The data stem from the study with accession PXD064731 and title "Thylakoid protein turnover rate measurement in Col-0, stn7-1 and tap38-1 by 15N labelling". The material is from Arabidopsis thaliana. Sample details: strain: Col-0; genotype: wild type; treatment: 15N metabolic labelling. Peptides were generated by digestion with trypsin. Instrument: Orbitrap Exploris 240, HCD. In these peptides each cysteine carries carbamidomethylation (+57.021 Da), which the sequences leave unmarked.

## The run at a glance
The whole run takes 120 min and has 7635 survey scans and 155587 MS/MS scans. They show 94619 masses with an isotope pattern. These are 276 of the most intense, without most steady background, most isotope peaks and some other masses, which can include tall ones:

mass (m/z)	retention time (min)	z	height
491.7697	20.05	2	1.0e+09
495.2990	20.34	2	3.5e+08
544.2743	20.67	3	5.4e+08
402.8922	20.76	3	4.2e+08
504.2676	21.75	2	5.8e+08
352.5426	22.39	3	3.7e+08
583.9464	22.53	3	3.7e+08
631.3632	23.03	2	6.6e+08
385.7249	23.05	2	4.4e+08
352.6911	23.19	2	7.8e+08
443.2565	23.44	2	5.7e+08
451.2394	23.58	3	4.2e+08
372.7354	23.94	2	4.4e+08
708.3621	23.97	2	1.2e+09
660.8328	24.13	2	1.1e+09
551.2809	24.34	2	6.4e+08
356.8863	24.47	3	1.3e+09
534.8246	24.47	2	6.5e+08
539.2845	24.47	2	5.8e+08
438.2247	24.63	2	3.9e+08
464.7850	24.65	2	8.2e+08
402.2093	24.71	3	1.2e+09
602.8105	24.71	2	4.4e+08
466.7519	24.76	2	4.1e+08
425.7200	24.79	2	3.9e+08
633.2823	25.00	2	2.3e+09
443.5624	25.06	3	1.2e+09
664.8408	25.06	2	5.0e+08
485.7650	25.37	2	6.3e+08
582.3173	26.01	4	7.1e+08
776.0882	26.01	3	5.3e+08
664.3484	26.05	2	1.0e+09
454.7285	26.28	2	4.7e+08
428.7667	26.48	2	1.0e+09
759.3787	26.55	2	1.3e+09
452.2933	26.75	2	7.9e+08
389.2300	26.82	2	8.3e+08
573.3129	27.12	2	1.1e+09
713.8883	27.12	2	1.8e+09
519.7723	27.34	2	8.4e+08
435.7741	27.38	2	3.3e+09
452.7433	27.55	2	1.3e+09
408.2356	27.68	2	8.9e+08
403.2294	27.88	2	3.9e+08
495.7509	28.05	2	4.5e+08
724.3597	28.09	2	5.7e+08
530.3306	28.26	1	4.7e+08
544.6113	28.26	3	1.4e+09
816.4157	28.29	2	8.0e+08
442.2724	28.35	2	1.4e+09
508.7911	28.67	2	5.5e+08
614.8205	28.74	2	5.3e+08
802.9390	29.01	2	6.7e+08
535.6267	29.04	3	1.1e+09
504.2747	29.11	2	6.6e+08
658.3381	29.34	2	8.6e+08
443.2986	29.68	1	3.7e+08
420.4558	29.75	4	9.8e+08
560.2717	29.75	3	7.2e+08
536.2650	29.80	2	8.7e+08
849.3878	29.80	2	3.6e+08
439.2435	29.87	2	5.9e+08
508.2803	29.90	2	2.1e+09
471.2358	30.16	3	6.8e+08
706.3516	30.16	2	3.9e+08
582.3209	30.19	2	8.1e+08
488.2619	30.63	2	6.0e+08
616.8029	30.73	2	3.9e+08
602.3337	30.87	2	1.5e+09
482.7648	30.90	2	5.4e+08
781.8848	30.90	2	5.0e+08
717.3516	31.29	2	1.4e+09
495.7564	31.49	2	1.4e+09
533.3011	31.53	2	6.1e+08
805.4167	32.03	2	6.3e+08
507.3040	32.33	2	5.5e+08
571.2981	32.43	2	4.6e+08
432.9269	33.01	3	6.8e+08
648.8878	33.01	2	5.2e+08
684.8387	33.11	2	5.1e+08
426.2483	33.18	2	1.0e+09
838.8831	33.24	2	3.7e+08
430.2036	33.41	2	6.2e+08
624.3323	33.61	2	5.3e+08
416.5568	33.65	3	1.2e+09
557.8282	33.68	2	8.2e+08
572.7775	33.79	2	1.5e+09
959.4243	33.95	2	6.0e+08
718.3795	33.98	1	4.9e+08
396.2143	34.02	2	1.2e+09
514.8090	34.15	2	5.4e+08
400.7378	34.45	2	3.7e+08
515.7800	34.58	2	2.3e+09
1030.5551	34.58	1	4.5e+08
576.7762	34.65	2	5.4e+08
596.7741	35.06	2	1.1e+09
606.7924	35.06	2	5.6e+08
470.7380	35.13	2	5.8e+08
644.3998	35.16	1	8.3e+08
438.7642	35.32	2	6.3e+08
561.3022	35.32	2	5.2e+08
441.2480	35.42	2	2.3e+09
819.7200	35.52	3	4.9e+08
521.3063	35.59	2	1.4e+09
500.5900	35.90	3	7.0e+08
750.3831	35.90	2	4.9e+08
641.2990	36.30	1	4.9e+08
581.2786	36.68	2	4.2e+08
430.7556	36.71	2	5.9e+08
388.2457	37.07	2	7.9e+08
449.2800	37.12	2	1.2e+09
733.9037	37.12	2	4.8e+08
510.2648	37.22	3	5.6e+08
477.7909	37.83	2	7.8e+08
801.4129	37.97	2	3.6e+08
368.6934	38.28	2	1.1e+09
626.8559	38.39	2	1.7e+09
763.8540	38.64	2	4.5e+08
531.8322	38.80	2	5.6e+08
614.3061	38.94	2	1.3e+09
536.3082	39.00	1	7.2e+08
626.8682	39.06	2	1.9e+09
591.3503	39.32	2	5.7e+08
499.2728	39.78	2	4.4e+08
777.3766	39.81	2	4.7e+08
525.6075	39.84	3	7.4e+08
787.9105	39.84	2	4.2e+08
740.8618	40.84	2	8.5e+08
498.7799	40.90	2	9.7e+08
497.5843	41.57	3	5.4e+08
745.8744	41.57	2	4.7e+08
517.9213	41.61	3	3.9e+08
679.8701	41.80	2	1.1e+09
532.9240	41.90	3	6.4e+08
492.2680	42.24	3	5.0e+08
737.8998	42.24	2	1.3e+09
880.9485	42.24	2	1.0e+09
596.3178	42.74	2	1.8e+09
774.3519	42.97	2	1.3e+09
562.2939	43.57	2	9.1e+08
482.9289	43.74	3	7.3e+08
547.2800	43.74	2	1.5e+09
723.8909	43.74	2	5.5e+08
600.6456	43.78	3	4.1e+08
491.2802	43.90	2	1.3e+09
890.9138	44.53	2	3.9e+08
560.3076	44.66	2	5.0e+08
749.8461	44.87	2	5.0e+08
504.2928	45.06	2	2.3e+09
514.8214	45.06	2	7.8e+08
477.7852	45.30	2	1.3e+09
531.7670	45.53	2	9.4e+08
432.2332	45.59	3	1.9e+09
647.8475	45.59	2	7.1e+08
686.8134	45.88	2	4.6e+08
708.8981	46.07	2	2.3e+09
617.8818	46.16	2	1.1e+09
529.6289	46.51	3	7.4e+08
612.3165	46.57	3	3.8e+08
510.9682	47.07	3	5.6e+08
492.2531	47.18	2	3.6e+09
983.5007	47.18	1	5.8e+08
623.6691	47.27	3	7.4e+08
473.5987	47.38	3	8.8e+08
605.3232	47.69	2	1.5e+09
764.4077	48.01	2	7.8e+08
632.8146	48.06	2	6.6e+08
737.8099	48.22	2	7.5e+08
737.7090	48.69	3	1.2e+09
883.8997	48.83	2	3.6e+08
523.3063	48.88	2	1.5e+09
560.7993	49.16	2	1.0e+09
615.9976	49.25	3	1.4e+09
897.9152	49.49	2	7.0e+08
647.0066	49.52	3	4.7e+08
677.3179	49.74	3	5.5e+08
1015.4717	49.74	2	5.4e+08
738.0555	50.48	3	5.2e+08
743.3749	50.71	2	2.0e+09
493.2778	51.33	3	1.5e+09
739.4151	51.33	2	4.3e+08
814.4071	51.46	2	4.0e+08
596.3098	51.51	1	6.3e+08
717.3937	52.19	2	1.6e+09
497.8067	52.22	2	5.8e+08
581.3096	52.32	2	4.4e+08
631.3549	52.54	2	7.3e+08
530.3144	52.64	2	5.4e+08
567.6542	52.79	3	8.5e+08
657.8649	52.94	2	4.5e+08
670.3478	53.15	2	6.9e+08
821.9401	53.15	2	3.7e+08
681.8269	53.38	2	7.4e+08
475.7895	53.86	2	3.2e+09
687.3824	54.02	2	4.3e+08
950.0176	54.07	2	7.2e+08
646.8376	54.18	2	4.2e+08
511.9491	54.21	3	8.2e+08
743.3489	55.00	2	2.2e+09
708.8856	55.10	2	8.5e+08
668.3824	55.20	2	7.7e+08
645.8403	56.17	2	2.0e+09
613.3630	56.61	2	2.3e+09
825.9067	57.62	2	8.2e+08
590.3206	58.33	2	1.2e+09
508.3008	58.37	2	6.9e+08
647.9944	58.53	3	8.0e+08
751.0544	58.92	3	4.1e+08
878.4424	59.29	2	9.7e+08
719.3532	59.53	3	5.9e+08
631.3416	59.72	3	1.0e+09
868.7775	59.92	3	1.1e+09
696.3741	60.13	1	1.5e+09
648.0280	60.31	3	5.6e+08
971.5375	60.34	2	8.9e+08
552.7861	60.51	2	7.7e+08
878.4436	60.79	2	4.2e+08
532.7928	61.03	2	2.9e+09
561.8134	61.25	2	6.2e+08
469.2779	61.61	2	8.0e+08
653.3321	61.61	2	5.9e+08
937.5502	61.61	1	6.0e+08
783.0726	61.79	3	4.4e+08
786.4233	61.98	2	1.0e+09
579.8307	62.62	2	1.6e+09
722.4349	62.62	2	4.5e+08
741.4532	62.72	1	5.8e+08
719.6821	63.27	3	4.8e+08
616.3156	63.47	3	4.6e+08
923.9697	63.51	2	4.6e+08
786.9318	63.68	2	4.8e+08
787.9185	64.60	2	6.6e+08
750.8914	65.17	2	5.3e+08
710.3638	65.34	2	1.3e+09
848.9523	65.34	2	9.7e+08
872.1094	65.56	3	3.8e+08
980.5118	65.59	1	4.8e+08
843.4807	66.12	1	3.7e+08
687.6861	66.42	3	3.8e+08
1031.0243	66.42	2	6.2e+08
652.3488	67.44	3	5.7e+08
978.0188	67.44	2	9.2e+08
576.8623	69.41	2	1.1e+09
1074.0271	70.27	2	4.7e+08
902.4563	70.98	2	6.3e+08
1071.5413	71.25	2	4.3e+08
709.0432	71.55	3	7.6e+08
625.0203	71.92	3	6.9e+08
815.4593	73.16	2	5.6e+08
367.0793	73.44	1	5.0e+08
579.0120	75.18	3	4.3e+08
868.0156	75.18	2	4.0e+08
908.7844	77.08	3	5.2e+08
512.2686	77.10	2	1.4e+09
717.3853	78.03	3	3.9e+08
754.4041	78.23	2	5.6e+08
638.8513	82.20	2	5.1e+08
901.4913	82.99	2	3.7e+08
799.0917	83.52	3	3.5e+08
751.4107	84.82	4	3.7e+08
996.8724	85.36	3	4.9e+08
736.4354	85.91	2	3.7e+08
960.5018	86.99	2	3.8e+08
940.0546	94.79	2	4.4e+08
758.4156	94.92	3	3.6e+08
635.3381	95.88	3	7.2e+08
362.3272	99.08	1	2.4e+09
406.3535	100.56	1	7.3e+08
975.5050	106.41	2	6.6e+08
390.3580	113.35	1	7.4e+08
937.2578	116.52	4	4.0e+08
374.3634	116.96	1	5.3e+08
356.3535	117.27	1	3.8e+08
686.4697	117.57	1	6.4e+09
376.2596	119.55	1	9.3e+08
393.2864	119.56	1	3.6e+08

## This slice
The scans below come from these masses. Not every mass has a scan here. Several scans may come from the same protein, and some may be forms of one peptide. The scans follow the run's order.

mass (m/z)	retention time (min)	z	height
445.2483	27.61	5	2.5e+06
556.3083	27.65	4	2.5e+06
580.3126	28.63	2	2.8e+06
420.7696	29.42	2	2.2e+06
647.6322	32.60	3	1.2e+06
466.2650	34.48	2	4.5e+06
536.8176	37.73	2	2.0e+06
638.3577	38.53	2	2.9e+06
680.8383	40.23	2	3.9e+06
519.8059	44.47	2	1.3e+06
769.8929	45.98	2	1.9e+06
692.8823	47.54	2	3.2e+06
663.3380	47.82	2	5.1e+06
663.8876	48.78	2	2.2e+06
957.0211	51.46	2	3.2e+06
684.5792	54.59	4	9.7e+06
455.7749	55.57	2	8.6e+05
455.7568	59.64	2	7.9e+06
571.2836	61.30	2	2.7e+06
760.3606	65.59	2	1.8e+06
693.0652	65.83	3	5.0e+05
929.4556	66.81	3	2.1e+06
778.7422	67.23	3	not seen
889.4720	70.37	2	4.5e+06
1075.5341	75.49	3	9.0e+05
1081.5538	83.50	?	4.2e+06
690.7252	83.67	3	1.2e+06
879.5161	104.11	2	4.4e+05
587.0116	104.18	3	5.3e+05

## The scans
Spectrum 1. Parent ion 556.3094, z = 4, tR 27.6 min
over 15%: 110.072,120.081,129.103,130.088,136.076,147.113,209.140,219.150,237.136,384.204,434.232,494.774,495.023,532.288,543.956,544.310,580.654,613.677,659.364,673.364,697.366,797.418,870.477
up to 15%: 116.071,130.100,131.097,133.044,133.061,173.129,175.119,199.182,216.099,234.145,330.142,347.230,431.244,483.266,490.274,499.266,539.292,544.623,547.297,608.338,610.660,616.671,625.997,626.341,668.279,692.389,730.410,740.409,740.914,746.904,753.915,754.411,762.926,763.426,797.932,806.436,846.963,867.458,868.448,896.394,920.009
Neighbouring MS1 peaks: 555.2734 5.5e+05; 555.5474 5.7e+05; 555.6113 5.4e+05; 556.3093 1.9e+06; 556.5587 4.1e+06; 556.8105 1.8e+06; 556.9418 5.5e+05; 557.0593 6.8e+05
Peaks accounted for: y1 = 147.113 | y2 = 234.145 | y3 = 347.230 | y14(2+) = 762.926 | y17(2+) = 870.477 | y17(3+) = 580.654 | y18(2+) = 920.009 | y18(3+) = 613.677 | y19(3+) = 659.364 | y19(4+) = 494.774 | y20(3+) = 692.389 | b3 = 384.204 | b4 = 483.266 | b18(3+) = 625.997 | y1-H2O = 129.103 | y1-NH3 = 130.088 | y9-NH3(2+) = 499.266 | y14-NH3(2+) = 754.411 | b11-H2O(2+) = 547.297 | a2 = 219.150 | internal VH-CO = 209.140 | internal GSA = 216.099 | internal VH = 237.136 | H immonium = 110.072 | F immonium = 120.081 | y19(4+) 13C = 495.023 | y14(2+) 13C = 763.426
Candidate: FVHVGSAGVTRPERPGLDLSK
ID confidence: 90%
From: NAD(P)-binding Rossmann-fold superfamily protein (At4g18810, F4JRN8)

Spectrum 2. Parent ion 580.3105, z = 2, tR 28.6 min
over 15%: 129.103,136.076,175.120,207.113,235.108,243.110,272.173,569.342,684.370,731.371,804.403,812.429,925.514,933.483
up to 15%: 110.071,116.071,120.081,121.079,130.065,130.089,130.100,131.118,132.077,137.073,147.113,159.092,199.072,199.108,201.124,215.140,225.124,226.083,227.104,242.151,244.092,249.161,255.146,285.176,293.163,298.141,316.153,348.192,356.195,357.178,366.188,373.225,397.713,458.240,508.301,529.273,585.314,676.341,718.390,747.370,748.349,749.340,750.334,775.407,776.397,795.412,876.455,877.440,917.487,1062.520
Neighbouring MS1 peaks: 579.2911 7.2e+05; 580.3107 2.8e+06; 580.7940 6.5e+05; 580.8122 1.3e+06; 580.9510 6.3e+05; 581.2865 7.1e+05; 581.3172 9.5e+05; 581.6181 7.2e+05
Peaks accounted for: y1 = 175.120 | y2 = 272.173 | y3 = 373.225 | y5 = 569.342 | y5(2+) = 285.176 | y6 = 684.370 | y7 = 812.429 | y8 = 925.514 | b2 = 235.108 | b3 = 348.192 | y2-NH3 = 255.146 | y3-NH3 = 356.195 | y7-H2O(2+) = 397.713 | b4-H2O = 458.240 | a2 = 207.113 | internal TP = 199.108 | internal VT = 201.124 | internal IQ = 242.151 | internal QD = 244.092 | internal IQD = 357.178 | Y immonium = 136.076
Candidate: AYIQDPVTPR
ID confidence: 99%
From: NAD(P)-binding Rossmann-fold superfamily protein (At4g18810, F4JRN8)

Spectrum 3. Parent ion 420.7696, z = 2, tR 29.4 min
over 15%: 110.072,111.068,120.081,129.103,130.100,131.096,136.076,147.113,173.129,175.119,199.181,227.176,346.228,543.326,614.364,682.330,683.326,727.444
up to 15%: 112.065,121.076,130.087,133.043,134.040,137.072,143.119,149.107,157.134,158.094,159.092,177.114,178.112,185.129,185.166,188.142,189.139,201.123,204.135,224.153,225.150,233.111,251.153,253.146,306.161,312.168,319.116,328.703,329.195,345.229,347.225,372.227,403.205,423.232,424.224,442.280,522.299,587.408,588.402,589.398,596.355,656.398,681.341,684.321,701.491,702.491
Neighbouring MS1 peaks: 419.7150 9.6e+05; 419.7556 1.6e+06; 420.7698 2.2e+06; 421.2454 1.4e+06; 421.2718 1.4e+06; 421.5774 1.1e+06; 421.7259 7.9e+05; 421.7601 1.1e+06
Peaks accounted for: y1 = 175.119 | y3 = 329.195 | y4 = 442.280 | y5 = 543.326 | y6 = 614.364 | y7 = 727.444 | b2 = 227.176 | y1-NH3 = 158.094 | y3-NH3 = 312.168 | y6-H2O = 596.355 | a2 = 199.181
Candidate: LLATLGPR
ID confidence: 99%
From: ADP,ATP carrier protein 2, chloroplastic (AATP2, P92935)

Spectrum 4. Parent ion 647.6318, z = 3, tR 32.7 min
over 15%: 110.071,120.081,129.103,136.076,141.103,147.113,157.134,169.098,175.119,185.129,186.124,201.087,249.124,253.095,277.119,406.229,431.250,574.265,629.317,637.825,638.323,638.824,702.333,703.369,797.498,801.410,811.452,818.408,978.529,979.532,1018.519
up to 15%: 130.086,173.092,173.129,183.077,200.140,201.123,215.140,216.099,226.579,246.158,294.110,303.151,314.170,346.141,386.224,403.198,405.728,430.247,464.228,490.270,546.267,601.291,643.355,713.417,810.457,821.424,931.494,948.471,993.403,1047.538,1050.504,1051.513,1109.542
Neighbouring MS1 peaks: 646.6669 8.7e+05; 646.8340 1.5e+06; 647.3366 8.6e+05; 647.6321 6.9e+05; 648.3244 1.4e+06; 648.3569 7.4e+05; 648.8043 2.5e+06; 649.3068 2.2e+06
Peaks accounted for: y1 = 175.119 | y4 = 464.228 | y5 = 601.291 | y6 = 702.333 | y7 = 801.410 | y8 = 948.471 | b2 = 253.095 | b9 = 993.403 | internal AGS = 216.099 | H immonium = 110.071 | F immonium = 120.081 | Y immonium = 136.076
Candidate: HDYYAAGSQFVTHTMGR
ID confidence: 90%
From: Arogenate dehydrogenase 2, chloroplastic (TYRAAT2, Q9LMR3)

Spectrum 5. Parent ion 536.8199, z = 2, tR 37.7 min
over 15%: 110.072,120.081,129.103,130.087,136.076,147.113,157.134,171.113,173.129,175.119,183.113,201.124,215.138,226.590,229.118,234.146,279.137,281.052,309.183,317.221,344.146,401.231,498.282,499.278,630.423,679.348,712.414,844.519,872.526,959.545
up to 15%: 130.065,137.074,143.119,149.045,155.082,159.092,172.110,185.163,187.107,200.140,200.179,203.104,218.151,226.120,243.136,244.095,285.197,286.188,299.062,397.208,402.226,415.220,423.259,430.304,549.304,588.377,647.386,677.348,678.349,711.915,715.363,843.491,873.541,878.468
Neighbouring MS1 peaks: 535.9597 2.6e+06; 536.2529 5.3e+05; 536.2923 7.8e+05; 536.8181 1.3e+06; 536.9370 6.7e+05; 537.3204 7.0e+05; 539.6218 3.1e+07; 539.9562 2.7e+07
Peaks accounted for: y1 = 147.113 | y2 = 218.151 | y3 = 317.221 | y4 = 430.304 | y6 = 630.423 | y8 = 844.519 | y9 = 959.545 | b2 = 229.118 | b3 = 344.146 | y1-H2O = 129.103 | y1-NH3 = 130.087 | y2-H2O = 200.140 | a2 = 201.124 | internal DVTV = 415.220
Candidate: LDDVTVIVAK
ID confidence: 99%
From: Probable protein phosphatase 2C 26 (At2g30170, O64730)

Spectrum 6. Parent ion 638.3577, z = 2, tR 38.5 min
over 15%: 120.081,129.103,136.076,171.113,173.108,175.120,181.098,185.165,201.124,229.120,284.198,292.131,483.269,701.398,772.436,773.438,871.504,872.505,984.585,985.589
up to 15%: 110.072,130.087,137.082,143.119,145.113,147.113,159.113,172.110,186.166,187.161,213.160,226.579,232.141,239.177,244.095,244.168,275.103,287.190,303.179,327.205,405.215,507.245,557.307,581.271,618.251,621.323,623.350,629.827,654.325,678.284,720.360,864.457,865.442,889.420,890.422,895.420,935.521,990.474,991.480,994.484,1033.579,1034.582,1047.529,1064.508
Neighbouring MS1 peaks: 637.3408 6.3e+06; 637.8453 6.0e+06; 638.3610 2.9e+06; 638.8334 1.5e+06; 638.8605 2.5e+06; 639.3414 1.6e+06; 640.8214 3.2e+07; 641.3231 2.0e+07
Peaks accounted for: y1 = 175.120 | y2 = 303.179 | y6 = 701.398 | y7 = 772.436 | y8 = 871.504 | y9 = 984.585 | b2 = 292.131 | b3 = 405.215 | b2-NH3 = 275.103 | b5-H2O = 557.307 | internal IVA = 284.198 | internal VAGV = 327.205 | Y immonium = 136.076
Candidate: YQIVAGVIEQR
ID confidence: 99%
From: Protein RETICULATA-RELATED 4, chloroplastic (RER4, Q94CJ5)

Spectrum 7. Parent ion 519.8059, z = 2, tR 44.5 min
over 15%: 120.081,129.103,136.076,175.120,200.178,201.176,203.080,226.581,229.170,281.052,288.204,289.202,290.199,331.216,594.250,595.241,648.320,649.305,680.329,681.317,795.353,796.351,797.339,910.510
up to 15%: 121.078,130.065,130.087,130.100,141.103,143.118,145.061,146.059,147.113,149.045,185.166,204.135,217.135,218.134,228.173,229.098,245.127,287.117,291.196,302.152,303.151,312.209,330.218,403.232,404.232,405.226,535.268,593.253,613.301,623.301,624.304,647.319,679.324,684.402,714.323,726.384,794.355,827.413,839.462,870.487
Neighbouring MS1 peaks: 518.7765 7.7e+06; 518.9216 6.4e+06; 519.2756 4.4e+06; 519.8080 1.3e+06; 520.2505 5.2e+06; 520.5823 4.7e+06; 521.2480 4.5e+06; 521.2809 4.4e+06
Peaks accounted for: y1 = 147.113 | y2 = 204.135 | y5 = 613.301 | y6 = 726.384 | y7 = 839.462 | y8 = 910.510 | y1-H2O = 129.103 | y1-NH3 = 130.087 | F immonium = 120.081
Candidate: KAILDFFGK
ID confidence: 90%
From: Nuclear transport factor 2 domain-containing protein (At1g71480, A0A654EN51)

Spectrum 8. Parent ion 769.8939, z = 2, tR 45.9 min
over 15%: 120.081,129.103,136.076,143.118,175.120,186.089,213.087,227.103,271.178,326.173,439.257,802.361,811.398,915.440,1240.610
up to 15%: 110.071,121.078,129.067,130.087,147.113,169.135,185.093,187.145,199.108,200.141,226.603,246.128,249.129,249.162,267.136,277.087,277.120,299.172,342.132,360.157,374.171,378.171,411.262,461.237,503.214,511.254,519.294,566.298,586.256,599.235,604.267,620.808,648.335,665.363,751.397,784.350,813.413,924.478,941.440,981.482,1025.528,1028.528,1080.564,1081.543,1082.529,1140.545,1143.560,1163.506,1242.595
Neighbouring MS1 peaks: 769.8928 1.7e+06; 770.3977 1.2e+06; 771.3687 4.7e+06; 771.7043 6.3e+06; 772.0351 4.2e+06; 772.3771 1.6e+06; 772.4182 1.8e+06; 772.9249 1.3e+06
Peaks accounted for: y1 = 147.113 | y4 = 461.237 | y7 = 802.361 | y8 = 915.440 | y9 = 1028.528 | y10 = 1143.560 | y11 = 1240.610 | y11(2+) = 620.808 | b2 = 129.067 | b3 = 186.089 | b4 = 299.172 | b6 = 511.254 | y1-H2O = 129.103 | y1-NH3 = 130.087 | y7-H2O = 784.350 | a4 = 271.178 | internal IPD = 326.173 | internal PED = 342.132 | internal IPDI = 439.257 | internal PEDQE = 599.235
Candidate: AGGIPDIIPEDQEGK
ID confidence: 99%
From: Sulfoquinovosyl transferase SQD2 (SQD2, Q8S4F6)

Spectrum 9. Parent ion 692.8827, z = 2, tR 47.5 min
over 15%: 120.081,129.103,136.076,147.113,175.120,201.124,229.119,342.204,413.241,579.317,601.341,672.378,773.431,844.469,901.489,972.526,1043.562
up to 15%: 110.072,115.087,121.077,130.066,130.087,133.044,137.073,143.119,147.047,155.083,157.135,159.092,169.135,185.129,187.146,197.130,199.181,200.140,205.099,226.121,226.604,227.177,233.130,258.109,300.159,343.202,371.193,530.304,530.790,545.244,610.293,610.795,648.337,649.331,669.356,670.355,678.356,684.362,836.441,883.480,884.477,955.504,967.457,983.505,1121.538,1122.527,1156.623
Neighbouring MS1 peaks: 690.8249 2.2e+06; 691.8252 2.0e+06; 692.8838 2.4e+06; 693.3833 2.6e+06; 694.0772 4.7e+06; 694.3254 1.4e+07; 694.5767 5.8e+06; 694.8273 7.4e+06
Peaks accounted for: y1 = 175.120 | y4 = 530.304 | y5 = 601.341 | y6 = 672.378 | y7 = 773.431 | y8 = 844.469 | y9 = 901.489 | y10 = 972.526 | y11 = 1043.562 | b2 = 229.119 | b3 = 342.204 | b4 = 413.241 | y9-H2O = 883.480 | y10-NH3 = 955.504 | a2 = 201.124 | internal IA-CO = 157.135 | internal IA = 185.129 | internal LI-CO = 199.181 | internal LI = 227.177 | y9-H2O 13C = 884.477
Candidate: DLIAAGATAANQLR
ID confidence: 99%
From: Sulfoquinovosyl transferase SQD2 (SQD2, Q8S4F6)

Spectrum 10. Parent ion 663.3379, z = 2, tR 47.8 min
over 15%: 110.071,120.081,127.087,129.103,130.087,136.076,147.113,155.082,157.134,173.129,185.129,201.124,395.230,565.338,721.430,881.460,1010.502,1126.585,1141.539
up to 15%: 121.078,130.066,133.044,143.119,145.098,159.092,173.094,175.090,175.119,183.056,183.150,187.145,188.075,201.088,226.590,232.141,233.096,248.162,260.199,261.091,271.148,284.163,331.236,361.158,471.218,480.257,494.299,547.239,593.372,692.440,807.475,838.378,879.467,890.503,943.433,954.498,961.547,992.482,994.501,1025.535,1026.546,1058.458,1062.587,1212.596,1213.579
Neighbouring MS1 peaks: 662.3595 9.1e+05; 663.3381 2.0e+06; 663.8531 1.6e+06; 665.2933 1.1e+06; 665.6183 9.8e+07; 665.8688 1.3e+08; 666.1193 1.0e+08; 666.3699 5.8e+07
Peaks accounted for: y1 = 147.113 | y2 = 248.162 | y3 = 395.230 | y5 = 565.338 | y7 = 721.430 | y8 = 881.460 | y9 = 1010.502 | y10 = 1141.539 | y11 = 1212.596 | b2 = 185.129 | y1-H2O = 129.103 | y1-NH3 = 130.087 | y9-H2O = 992.482 | a2 = 157.134 | F immonium = 120.081 | C(cam) immonium = 133.044
Candidate: LAMECGVGIFTK
ID confidence: 99%
From: Protein RETICULATA-RELATED 4, chloroplastic (RER4, Q94CJ5)
Apparently also in the isolation window: TVTAM[Oxidation]DVVYALK (2+), giving b2 = 201.124 | y2 = 260.199 | y3 = 331.236 | y4 = 494.299 | y5 = 593.372 | y6 = 692.440 | y8 = 954.498 | y9 = 1025.535 | y10 = 1126.585

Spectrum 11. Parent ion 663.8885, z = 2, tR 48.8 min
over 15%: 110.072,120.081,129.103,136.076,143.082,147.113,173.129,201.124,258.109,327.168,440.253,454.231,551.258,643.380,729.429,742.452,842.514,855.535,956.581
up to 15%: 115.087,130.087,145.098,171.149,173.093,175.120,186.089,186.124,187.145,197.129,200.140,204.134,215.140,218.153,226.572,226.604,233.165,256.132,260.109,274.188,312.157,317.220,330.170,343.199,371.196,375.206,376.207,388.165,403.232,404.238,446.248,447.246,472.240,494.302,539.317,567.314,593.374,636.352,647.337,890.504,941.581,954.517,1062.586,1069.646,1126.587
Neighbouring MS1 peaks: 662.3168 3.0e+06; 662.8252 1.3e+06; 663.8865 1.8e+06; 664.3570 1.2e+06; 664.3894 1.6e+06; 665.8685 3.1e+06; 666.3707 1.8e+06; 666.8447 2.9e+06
Peaks accounted for: y1 = 147.113 | y2 = 204.134 | y3 = 317.220 | y7 = 643.380 | y8 = 742.452 | y9 = 855.535 | y10 = 956.581 | b2 = 143.082 | b3 = 258.109 | b4 = 371.196 | b5 = 472.240 | y1-H2O = 129.103 | y1-NH3 = 130.087 | y2-H2O = 186.124 | b5-H2O = 454.231 | b6-H2O = 567.314 | a2 = 115.087 | a4 = 343.199 | internal PSA = 256.132 | internal DLT-H2O = 312.157 | internal PSAA = 327.168 | internal DLT = 330.170 | internal PSAAI = 440.253
Candidate: AADLTLVPSAAIGK
ID confidence: 99%
From: Sulfoquinovosyl transferase SQD2 (SQD2, Q8S4F6)

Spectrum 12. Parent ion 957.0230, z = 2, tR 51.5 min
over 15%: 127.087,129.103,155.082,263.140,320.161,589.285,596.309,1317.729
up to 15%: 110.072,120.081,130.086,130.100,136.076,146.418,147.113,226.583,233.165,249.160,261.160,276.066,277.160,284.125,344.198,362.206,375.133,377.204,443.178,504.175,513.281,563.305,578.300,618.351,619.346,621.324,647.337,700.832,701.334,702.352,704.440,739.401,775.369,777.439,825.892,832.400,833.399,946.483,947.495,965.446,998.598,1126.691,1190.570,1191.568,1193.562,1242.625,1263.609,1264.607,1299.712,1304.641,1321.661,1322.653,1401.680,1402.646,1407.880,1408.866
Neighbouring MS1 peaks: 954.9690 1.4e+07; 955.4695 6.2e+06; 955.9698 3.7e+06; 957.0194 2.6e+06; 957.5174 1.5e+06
Peaks accounted for: y1 = 147.113 | y10 = 998.598 | y11 = 1126.691 | y14 = 1407.880 | y14(2+) = 704.440 | b2 = 276.066 | b3 = 375.133 | b4 = 504.175 | y1-H2O = 129.103 | y1-NH3 = 130.086 | parent-NH3(2+) = 947.495
Candidate: DCVEPAIKPGETVLAAIK selected as M+2
ID confidence: 60%
From: Nuclear transport factor 2 domain-containing protein (At1g71480, A0A654EN51), if the peptide is right

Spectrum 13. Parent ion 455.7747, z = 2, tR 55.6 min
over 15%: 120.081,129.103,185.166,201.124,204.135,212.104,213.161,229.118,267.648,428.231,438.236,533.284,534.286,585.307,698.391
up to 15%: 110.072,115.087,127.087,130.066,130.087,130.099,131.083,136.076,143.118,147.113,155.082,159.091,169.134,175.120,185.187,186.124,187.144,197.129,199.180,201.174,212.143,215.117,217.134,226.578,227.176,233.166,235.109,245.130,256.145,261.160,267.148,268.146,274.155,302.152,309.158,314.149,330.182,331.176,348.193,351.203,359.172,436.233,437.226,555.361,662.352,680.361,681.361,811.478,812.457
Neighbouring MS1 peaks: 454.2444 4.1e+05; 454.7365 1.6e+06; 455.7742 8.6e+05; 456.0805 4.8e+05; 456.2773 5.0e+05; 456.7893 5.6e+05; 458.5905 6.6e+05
Peaks accounted for: y1 = 147.113 | y2 = 204.135 | y3 = 351.203 | y4 = 438.236 | y5 = 585.307 | y6 = 698.391 | y7 = 811.478 | b2 = 213.161 | y1-H2O = 129.103 | y1-NH3 = 130.087 | y2-H2O = 186.124 | y6-NH3 = 681.361 | a2 = 185.166 | internal LL-CO = 199.180 | internal LL = 227.176 | internal LF-CO = 233.166 | internal FS = 235.109 | internal LF = 261.160 | internal LFS-H2O = 330.182 | internal LFS = 348.193 | F immonium = 120.081
Candidate: VLLFSFGK
ID confidence: 99%
From: Cleavage and polyadenylation specificity factor subunit 1 (CPSF160, Q9FGR0)

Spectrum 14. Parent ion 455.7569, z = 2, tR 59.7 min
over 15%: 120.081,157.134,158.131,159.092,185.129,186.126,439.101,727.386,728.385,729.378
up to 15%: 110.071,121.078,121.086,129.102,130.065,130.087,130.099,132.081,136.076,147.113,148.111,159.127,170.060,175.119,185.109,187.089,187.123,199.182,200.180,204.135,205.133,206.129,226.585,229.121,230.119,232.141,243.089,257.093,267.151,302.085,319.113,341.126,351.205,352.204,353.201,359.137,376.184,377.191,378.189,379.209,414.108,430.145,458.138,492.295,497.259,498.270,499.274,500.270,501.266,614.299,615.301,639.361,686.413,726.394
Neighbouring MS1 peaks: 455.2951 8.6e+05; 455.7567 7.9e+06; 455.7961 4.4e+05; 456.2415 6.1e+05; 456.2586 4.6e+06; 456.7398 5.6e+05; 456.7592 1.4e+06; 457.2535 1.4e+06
Relative to scan 7, this peptide measures about 128.10 Da lighter. Recurring here: that scan's y1, y2 and y6.
Peaks accounted for: y1 = 147.113 | y2 = 204.135 | y3 = 351.205 | y4 = 498.270 | y6 = 726.394 | b2 = 185.129 | y1-H2O = 129.102 | y1-NH3 = 130.087 | y2-H2O = 186.126 | a2 = 157.134 | F immonium = 120.081 | F immonium 13C = 121.086
Candidate: AILDFFGK
ID confidence: 99%
From: Nuclear transport factor 2 domain-containing protein (At1g71480, A0A654EN51)

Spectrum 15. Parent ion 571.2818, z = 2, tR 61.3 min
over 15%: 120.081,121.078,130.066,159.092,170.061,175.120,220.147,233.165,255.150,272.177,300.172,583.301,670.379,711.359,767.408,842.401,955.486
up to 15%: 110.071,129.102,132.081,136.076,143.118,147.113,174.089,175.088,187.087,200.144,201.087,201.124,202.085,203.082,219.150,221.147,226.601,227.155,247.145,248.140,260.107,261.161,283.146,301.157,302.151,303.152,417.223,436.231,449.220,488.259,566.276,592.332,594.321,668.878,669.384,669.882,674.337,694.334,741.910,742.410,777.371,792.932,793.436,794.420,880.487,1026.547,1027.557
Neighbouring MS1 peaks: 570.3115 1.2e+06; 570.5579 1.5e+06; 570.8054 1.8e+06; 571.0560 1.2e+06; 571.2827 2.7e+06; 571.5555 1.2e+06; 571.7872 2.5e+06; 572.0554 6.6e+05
Peaks accounted for: y1 = 175.120 | y4 = 436.231 | y5 = 583.301 | y6 = 711.359 | y7 = 842.401 | y8 = 955.486 | b2 = 300.172 | y5-NH3 = 566.276 | y6-NH3 = 694.334 | a2 = 272.177 | internal MQ = 260.107 | F immonium = 120.081 | W immonium = 159.092
Candidate: WLMQFGGFR
ID confidence: 99%
From: Protein RETICULATA-RELATED 4, chloroplastic (RER4, Q94CJ5)

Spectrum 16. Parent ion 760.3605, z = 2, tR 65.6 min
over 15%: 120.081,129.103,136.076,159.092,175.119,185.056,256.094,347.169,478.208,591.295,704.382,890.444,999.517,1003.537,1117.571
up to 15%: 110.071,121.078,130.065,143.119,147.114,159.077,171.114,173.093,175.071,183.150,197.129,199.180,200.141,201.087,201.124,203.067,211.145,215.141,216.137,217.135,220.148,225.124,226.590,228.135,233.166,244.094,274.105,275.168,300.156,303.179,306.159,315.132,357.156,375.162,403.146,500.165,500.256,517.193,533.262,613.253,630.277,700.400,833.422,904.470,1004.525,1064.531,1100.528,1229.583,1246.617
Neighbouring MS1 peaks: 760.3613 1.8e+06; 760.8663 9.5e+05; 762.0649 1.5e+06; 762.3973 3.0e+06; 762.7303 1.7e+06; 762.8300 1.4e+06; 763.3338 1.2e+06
Peaks accounted for: y1 = 175.119 | y3 = 347.169 | y4 = 478.208 | y5 = 591.295 | y6 = 704.382 | y7 = 833.422 | y8 = 890.444 | y9 = 1003.537 | y10 = 1117.571 | y11 = 1246.617 | b2 = 203.067 | b3 = 274.105 | b4 = 403.146 | b5 = 517.193 | b6 = 630.277 | y11-NH3 = 1229.583 | b2-H2O = 185.056 | b3-H2O = 256.094 | b5-NH3 = 500.165 | b6-NH3 = 613.253 | a2 = 175.071 | internal LG-CO = 143.119 | internal SA = 159.077 | internal LG = 171.114 | internal AE-CO = 173.093 | internal NL-CO = 200.141 | internal AE = 201.087 | internal NL = 228.135 | internal EN = 244.094 | internal LGE = 300.156 | internal AEN = 315.132
Candidate: DSAENLGELLMGDR
ID confidence: 99%
From: Transmembrane 9 superfamily member 11 (TMN11, Q9FYQ8)

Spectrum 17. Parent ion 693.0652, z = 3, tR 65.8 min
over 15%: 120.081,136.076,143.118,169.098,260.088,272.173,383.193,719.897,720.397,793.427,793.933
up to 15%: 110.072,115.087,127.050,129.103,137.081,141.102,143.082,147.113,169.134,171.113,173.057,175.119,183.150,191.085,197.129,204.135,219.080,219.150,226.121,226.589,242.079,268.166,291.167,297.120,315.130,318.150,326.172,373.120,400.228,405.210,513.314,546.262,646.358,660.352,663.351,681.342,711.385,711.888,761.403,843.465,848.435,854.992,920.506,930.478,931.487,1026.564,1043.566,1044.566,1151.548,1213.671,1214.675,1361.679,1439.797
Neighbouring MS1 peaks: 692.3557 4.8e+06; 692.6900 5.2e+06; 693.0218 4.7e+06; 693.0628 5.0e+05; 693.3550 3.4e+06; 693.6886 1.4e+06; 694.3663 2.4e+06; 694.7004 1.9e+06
Peaks accounted for: y1 = 147.113 | y8 = 920.506 | y16(2+) = 854.992 | b2 = 197.129 | b3 = 268.166 | b10 = 931.487 | b11 = 1044.566 | y1-H2O = 129.103 | y13-NH3(2+) = 719.897 | b11-H2O = 1026.564 | a2 = 169.134 | H immonium = 110.072 | Y immonium = 136.076 | Y immonium 13C = 137.081
Candidate: VPATPVGAHTLLSYLAEPLK
ID confidence: 90%
From: Nuclear pore complex protein NUP107 (NUP107, Q8L748)
Apparently also in the isolation window: GDSMVFPQGLLHFQLNSGK (3+), giving b2 = 173.057 | y2 = 204.135 | b3 = 260.088 | y3 = 291.167 | y4 = 405.210 | y6 = 646.358 | y7 = 793.427 | y8 = 930.478 | y9 = 1043.566 | y11 = 1213.671

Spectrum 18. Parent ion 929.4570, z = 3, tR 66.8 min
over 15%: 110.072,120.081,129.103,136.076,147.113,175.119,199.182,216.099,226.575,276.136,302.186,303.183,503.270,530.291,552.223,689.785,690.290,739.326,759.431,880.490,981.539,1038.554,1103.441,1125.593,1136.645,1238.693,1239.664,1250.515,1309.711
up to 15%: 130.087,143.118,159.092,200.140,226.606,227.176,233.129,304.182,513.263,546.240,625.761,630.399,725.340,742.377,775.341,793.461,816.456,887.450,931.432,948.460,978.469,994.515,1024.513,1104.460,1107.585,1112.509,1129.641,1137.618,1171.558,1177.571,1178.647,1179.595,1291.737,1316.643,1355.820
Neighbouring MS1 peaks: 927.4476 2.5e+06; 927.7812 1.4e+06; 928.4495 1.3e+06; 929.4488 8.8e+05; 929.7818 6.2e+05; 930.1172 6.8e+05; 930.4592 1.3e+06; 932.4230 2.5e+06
Peaks accounted for: y1 = 175.119 | y2 = 303.183 | y5 = 630.399 | y6 = 793.461 | y7 = 880.490 | y8 = 981.539 | y9 = 1038.554 | y10 = 1125.593 | y11 = 1238.693 | y12 = 1309.711 | b4 = 546.240 | b9 = 1103.441 | b9(2+) = 552.223 | b10 = 1250.515 | b10(2+) = 625.761 | b11(2+) = 689.785 | b12(2+) = 739.326 | y10-H2O = 1107.585 | internal LL-CO = 199.182 | internal LL = 227.176 | internal FQ = 276.136 | H immonium = 110.072 | F immonium = 120.081 | Y immonium = 136.076 | b11(2+) 13C = 690.290
Candidate: FFHNCPDNAFQVALSGTSYTLLQR
ID confidence: 99%
From: Protein RETICULATA-RELATED 4, chloroplastic (RER4, Q94CJ5)

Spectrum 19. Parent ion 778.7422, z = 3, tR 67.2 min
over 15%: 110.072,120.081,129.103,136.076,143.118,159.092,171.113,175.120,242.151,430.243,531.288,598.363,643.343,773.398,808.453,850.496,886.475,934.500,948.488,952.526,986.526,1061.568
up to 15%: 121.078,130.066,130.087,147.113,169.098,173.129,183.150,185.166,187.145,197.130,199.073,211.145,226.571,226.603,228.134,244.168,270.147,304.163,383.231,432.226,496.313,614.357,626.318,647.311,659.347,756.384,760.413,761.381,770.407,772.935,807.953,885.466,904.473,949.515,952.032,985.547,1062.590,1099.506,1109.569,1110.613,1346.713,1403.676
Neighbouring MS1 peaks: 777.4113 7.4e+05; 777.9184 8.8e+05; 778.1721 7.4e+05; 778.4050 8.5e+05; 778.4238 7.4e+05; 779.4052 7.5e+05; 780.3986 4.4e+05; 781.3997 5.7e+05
Peaks accounted for: y1 = 175.120 | y2 = 304.163 | y3 = 432.226 | y4 = 531.288 | y5 = 659.347 | y6 = 773.398 | y7 = 886.475 | y8 = 985.547 | y12 = 1403.676 | b2 = 171.113 | b3 = 242.151 | a2 = 143.118 | F immonium = 120.081
Candidate: GLAITFVASASDSEVLNQVQER
ID confidence: 99%
From: DEAD-box ATP-dependent RNA helicase 56 (RH56, Q9LFN6) (or a close relative)

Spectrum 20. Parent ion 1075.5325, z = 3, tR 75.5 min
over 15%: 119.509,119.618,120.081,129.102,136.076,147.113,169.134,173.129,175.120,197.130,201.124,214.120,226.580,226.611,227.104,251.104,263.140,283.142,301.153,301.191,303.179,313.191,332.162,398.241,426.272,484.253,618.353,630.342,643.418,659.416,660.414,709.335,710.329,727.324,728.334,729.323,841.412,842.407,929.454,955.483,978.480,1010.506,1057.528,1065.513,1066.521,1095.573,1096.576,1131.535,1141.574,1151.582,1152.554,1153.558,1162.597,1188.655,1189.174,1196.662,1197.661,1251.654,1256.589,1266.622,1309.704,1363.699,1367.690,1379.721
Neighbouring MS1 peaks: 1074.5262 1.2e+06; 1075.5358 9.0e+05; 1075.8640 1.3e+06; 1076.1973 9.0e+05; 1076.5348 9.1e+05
Peaks accounted for: y1 = 147.113 | y6 = 630.342 | y10 = 1162.597 | y17(2+) = 1010.506 | b2 = 214.120 | b3 = 301.153 | y1-H2O = 129.102 | y19-H2O(2+) = 1131.535 | b3-H2O = 283.142 | internal KPS = 313.191 | internal PFS = 332.162 | F immonium = 120.081 | Y immonium = 136.076
Candidate: VNSLTSIETEMPFSYYSLPFCKPSEGIK
ID confidence: 60%
From: Transmembrane 9 superfamily member 11 (TMN11, Q9FYQ8), if the peptide is right

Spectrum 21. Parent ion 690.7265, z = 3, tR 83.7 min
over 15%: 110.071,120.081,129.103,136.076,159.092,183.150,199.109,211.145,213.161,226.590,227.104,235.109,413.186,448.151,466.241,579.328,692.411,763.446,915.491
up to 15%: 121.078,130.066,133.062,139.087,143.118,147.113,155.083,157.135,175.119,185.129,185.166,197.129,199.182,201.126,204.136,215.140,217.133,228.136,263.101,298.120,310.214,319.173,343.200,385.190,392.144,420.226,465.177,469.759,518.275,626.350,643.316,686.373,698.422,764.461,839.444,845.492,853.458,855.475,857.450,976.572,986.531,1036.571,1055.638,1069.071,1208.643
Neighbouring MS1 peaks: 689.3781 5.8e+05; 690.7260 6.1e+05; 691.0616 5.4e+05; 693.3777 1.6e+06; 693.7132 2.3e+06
Peaks accounted for: y1 = 175.119 | y3 = 319.173 | y4 = 466.241 | y5 = 579.328 | y6 = 692.411 | y7 = 763.446 | y9 = 976.572 | b7 = 853.458 | b11 = 1208.643 | y8-NH3 = 845.492 | b4-H2O = 518.275 | internal GLG = 228.136 | F immonium = 120.081 | Y immonium = 136.076
Candidate: KFYPLFGLGANVALIFSGR
ID confidence: 99%
From: ADP,ATP carrier protein 2, chloroplastic (AATP2, P92935) (or a close relative)

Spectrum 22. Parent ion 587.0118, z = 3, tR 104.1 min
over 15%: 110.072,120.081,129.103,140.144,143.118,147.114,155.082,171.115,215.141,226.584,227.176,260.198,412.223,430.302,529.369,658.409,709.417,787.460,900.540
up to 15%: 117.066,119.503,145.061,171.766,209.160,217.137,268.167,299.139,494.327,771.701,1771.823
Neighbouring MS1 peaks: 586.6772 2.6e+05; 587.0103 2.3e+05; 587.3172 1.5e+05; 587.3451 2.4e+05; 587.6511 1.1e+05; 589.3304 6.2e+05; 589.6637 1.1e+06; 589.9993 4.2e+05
Peaks accounted for: y1 = 147.114 | y2 = 260.198 | y4 = 430.302 | y5 = 529.369 | y6 = 658.409 | y7 = 787.460 | y8 = 900.540 | b2 = 145.061 | y1-H2O = 129.103 | b4-H2O = 299.139 | b5-H2O = 412.223 | b8-H2O = 709.417 | a2 = 117.066 | internal GI-CO = 143.118 | internal GI = 171.115 | internal TI = 215.141 | internal II = 227.176
Candidate: GSATIILAMLEEVGILK selected as M+1
ID confidence: 99%
From: Probable protein phosphatase 2C 26 (At2g30170, O64730)

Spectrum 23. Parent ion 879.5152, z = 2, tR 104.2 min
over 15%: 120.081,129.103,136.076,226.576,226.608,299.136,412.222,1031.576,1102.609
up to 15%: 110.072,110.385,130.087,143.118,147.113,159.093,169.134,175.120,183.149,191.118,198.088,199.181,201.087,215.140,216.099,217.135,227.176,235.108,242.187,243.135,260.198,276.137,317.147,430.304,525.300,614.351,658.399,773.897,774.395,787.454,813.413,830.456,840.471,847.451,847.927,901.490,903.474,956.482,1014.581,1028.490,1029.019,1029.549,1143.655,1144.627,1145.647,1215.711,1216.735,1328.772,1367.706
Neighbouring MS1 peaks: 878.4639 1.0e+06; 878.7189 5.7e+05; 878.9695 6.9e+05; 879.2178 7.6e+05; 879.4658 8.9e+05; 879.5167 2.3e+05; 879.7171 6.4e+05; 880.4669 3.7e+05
Peaks accounted for: y1 = 147.113 | y2 = 260.198 | y4 = 430.304 | y7 = 787.454 | y9 = 1031.576 | y10 = 1102.609 | y11 = 1215.711 | y12 = 1328.772 | b3 = 216.099 | b4 = 317.147 | y1-H2O = 129.103 | y1-NH3 = 130.087 | y2-H2O = 242.187 | b3-H2O = 198.088 | b4-H2O = 299.136 | b5-H2O = 412.222 | b6-H2O = 525.300 | b9-H2O = 840.471 | b14-H2O = 1367.706
Candidate: GSATIILAMLEEVGILK
ID confidence: 99%
From: Probable protein phosphatase 2C 26 (At2g30170, O64730)

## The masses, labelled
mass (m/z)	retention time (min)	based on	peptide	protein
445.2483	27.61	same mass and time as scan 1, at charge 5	FVHVGSAGVTRPERPGLDLSK	NAD(P)-binding Rossmann-fold superfamily protein (F4JRN8)
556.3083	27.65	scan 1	FVHVGSAGVTRPERPGLDLSK	NAD(P)-binding Rossmann-fold superfamily protein (F4JRN8)
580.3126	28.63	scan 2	AYIQDPVTPR	NAD(P)-binding Rossmann-fold superfamily protein (F4JRN8)
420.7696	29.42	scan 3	LLATLGPR	AATP2
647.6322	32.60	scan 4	HDYYAAGSQFVTHTMGR	TYRAAT2
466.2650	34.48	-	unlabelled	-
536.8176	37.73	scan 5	LDDVTVIVAK	At2g30170
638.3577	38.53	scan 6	YQIVAGVIEQR	RER4
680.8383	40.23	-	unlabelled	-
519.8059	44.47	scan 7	KAILDFFGK	Nuclear transport factor 2 domain-containing protein (A0A654EN51)
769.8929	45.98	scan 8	AGGIPDIIPEDQEGK	SQD2
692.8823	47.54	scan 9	DLIAAGATAANQLR	SQD2
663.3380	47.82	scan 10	LAMECGVGIFTK	RER4
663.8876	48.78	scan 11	AADLTLVPSAAIGK	SQD2
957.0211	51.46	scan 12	DCVEPAIKPGETVLAAIK selected as M+2 (uncertain)	Nuclear transport factor 2 domain-containing protein (A0A654EN51), if the peptide is right
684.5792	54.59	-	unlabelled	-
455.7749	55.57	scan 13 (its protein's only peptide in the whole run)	VLLFSFGK	CPSF160 (rests on one peptide)
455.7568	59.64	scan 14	AILDFFGK	Nuclear transport factor 2 domain-containing protein (A0A654EN51)
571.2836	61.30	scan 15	WLMQFGGFR	RER4
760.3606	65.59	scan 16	DSAENLGELLMGDR	TMN11
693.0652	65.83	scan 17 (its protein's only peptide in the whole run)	VPATPVGAHTLLSYLAEPLK	NUP107 (rests on one peptide)
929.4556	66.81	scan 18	FFHNCPDNAFQVALSGTSYTLLQR	RER4
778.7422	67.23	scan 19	GLAITFVASASDSEVLNQVQER	RH56 (or a close relative)
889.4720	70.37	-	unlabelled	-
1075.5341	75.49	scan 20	VNSLTSIETEMPFSYYSLPFCKPSEGIK (uncertain)	TMN11, if the peptide is right
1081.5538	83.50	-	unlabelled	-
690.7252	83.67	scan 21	KFYPLFGLGANVALIFSGR	AATP2 (or a close relative)
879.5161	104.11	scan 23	GSATIILAMLEEVGILK	At2g30170
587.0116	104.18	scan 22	GSATIILAMLEEVGILK selected as M+1	At2g30170

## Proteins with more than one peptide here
- Scans 1 and 2: 2 peptides of NAD(P)-binding Rossmann-fold superfamily protein (At4g18810, F4JRN8). These scans cover residues 433-463 of its 627 residues.
- Scans 3 and 21: 2 peptides of ADP,ATP carrier protein 2, chloroplastic (AATP2, P92935). These scans cover residues 215-222 and 269-287 of its 618 residues. 1 of the peptides could also come from a close relative.
- Scans 5, 22 and 23: 2 peptides of Probable protein phosphatase 2C 26 (At2g30170, O64730). These scans cover residues 133-149 and 285-294 of its 298 residues.
- Scans 6, 10, 15 and 18: 4 peptides of Protein RETICULATA-RELATED 4, chloroplastic (RER4, Q94CJ5). These scans cover residues 151-159, 172-183, 240-263 and 331-341 of its 386 residues.
- Scans 7 and 14: 2 peptides of Nuclear transport factor 2 domain-containing protein (At1g71480, A0A654EN51). These scans cover residues 113-121 of its 216 residues. Scan 12 may belong here too.
- Scans 8, 9 and 11: 3 peptides of Sulfoquinovosyl transferase SQD2 (SQD2, Q8S4F6). These scans cover residues 250-277 and 408-422 of its 510 residues.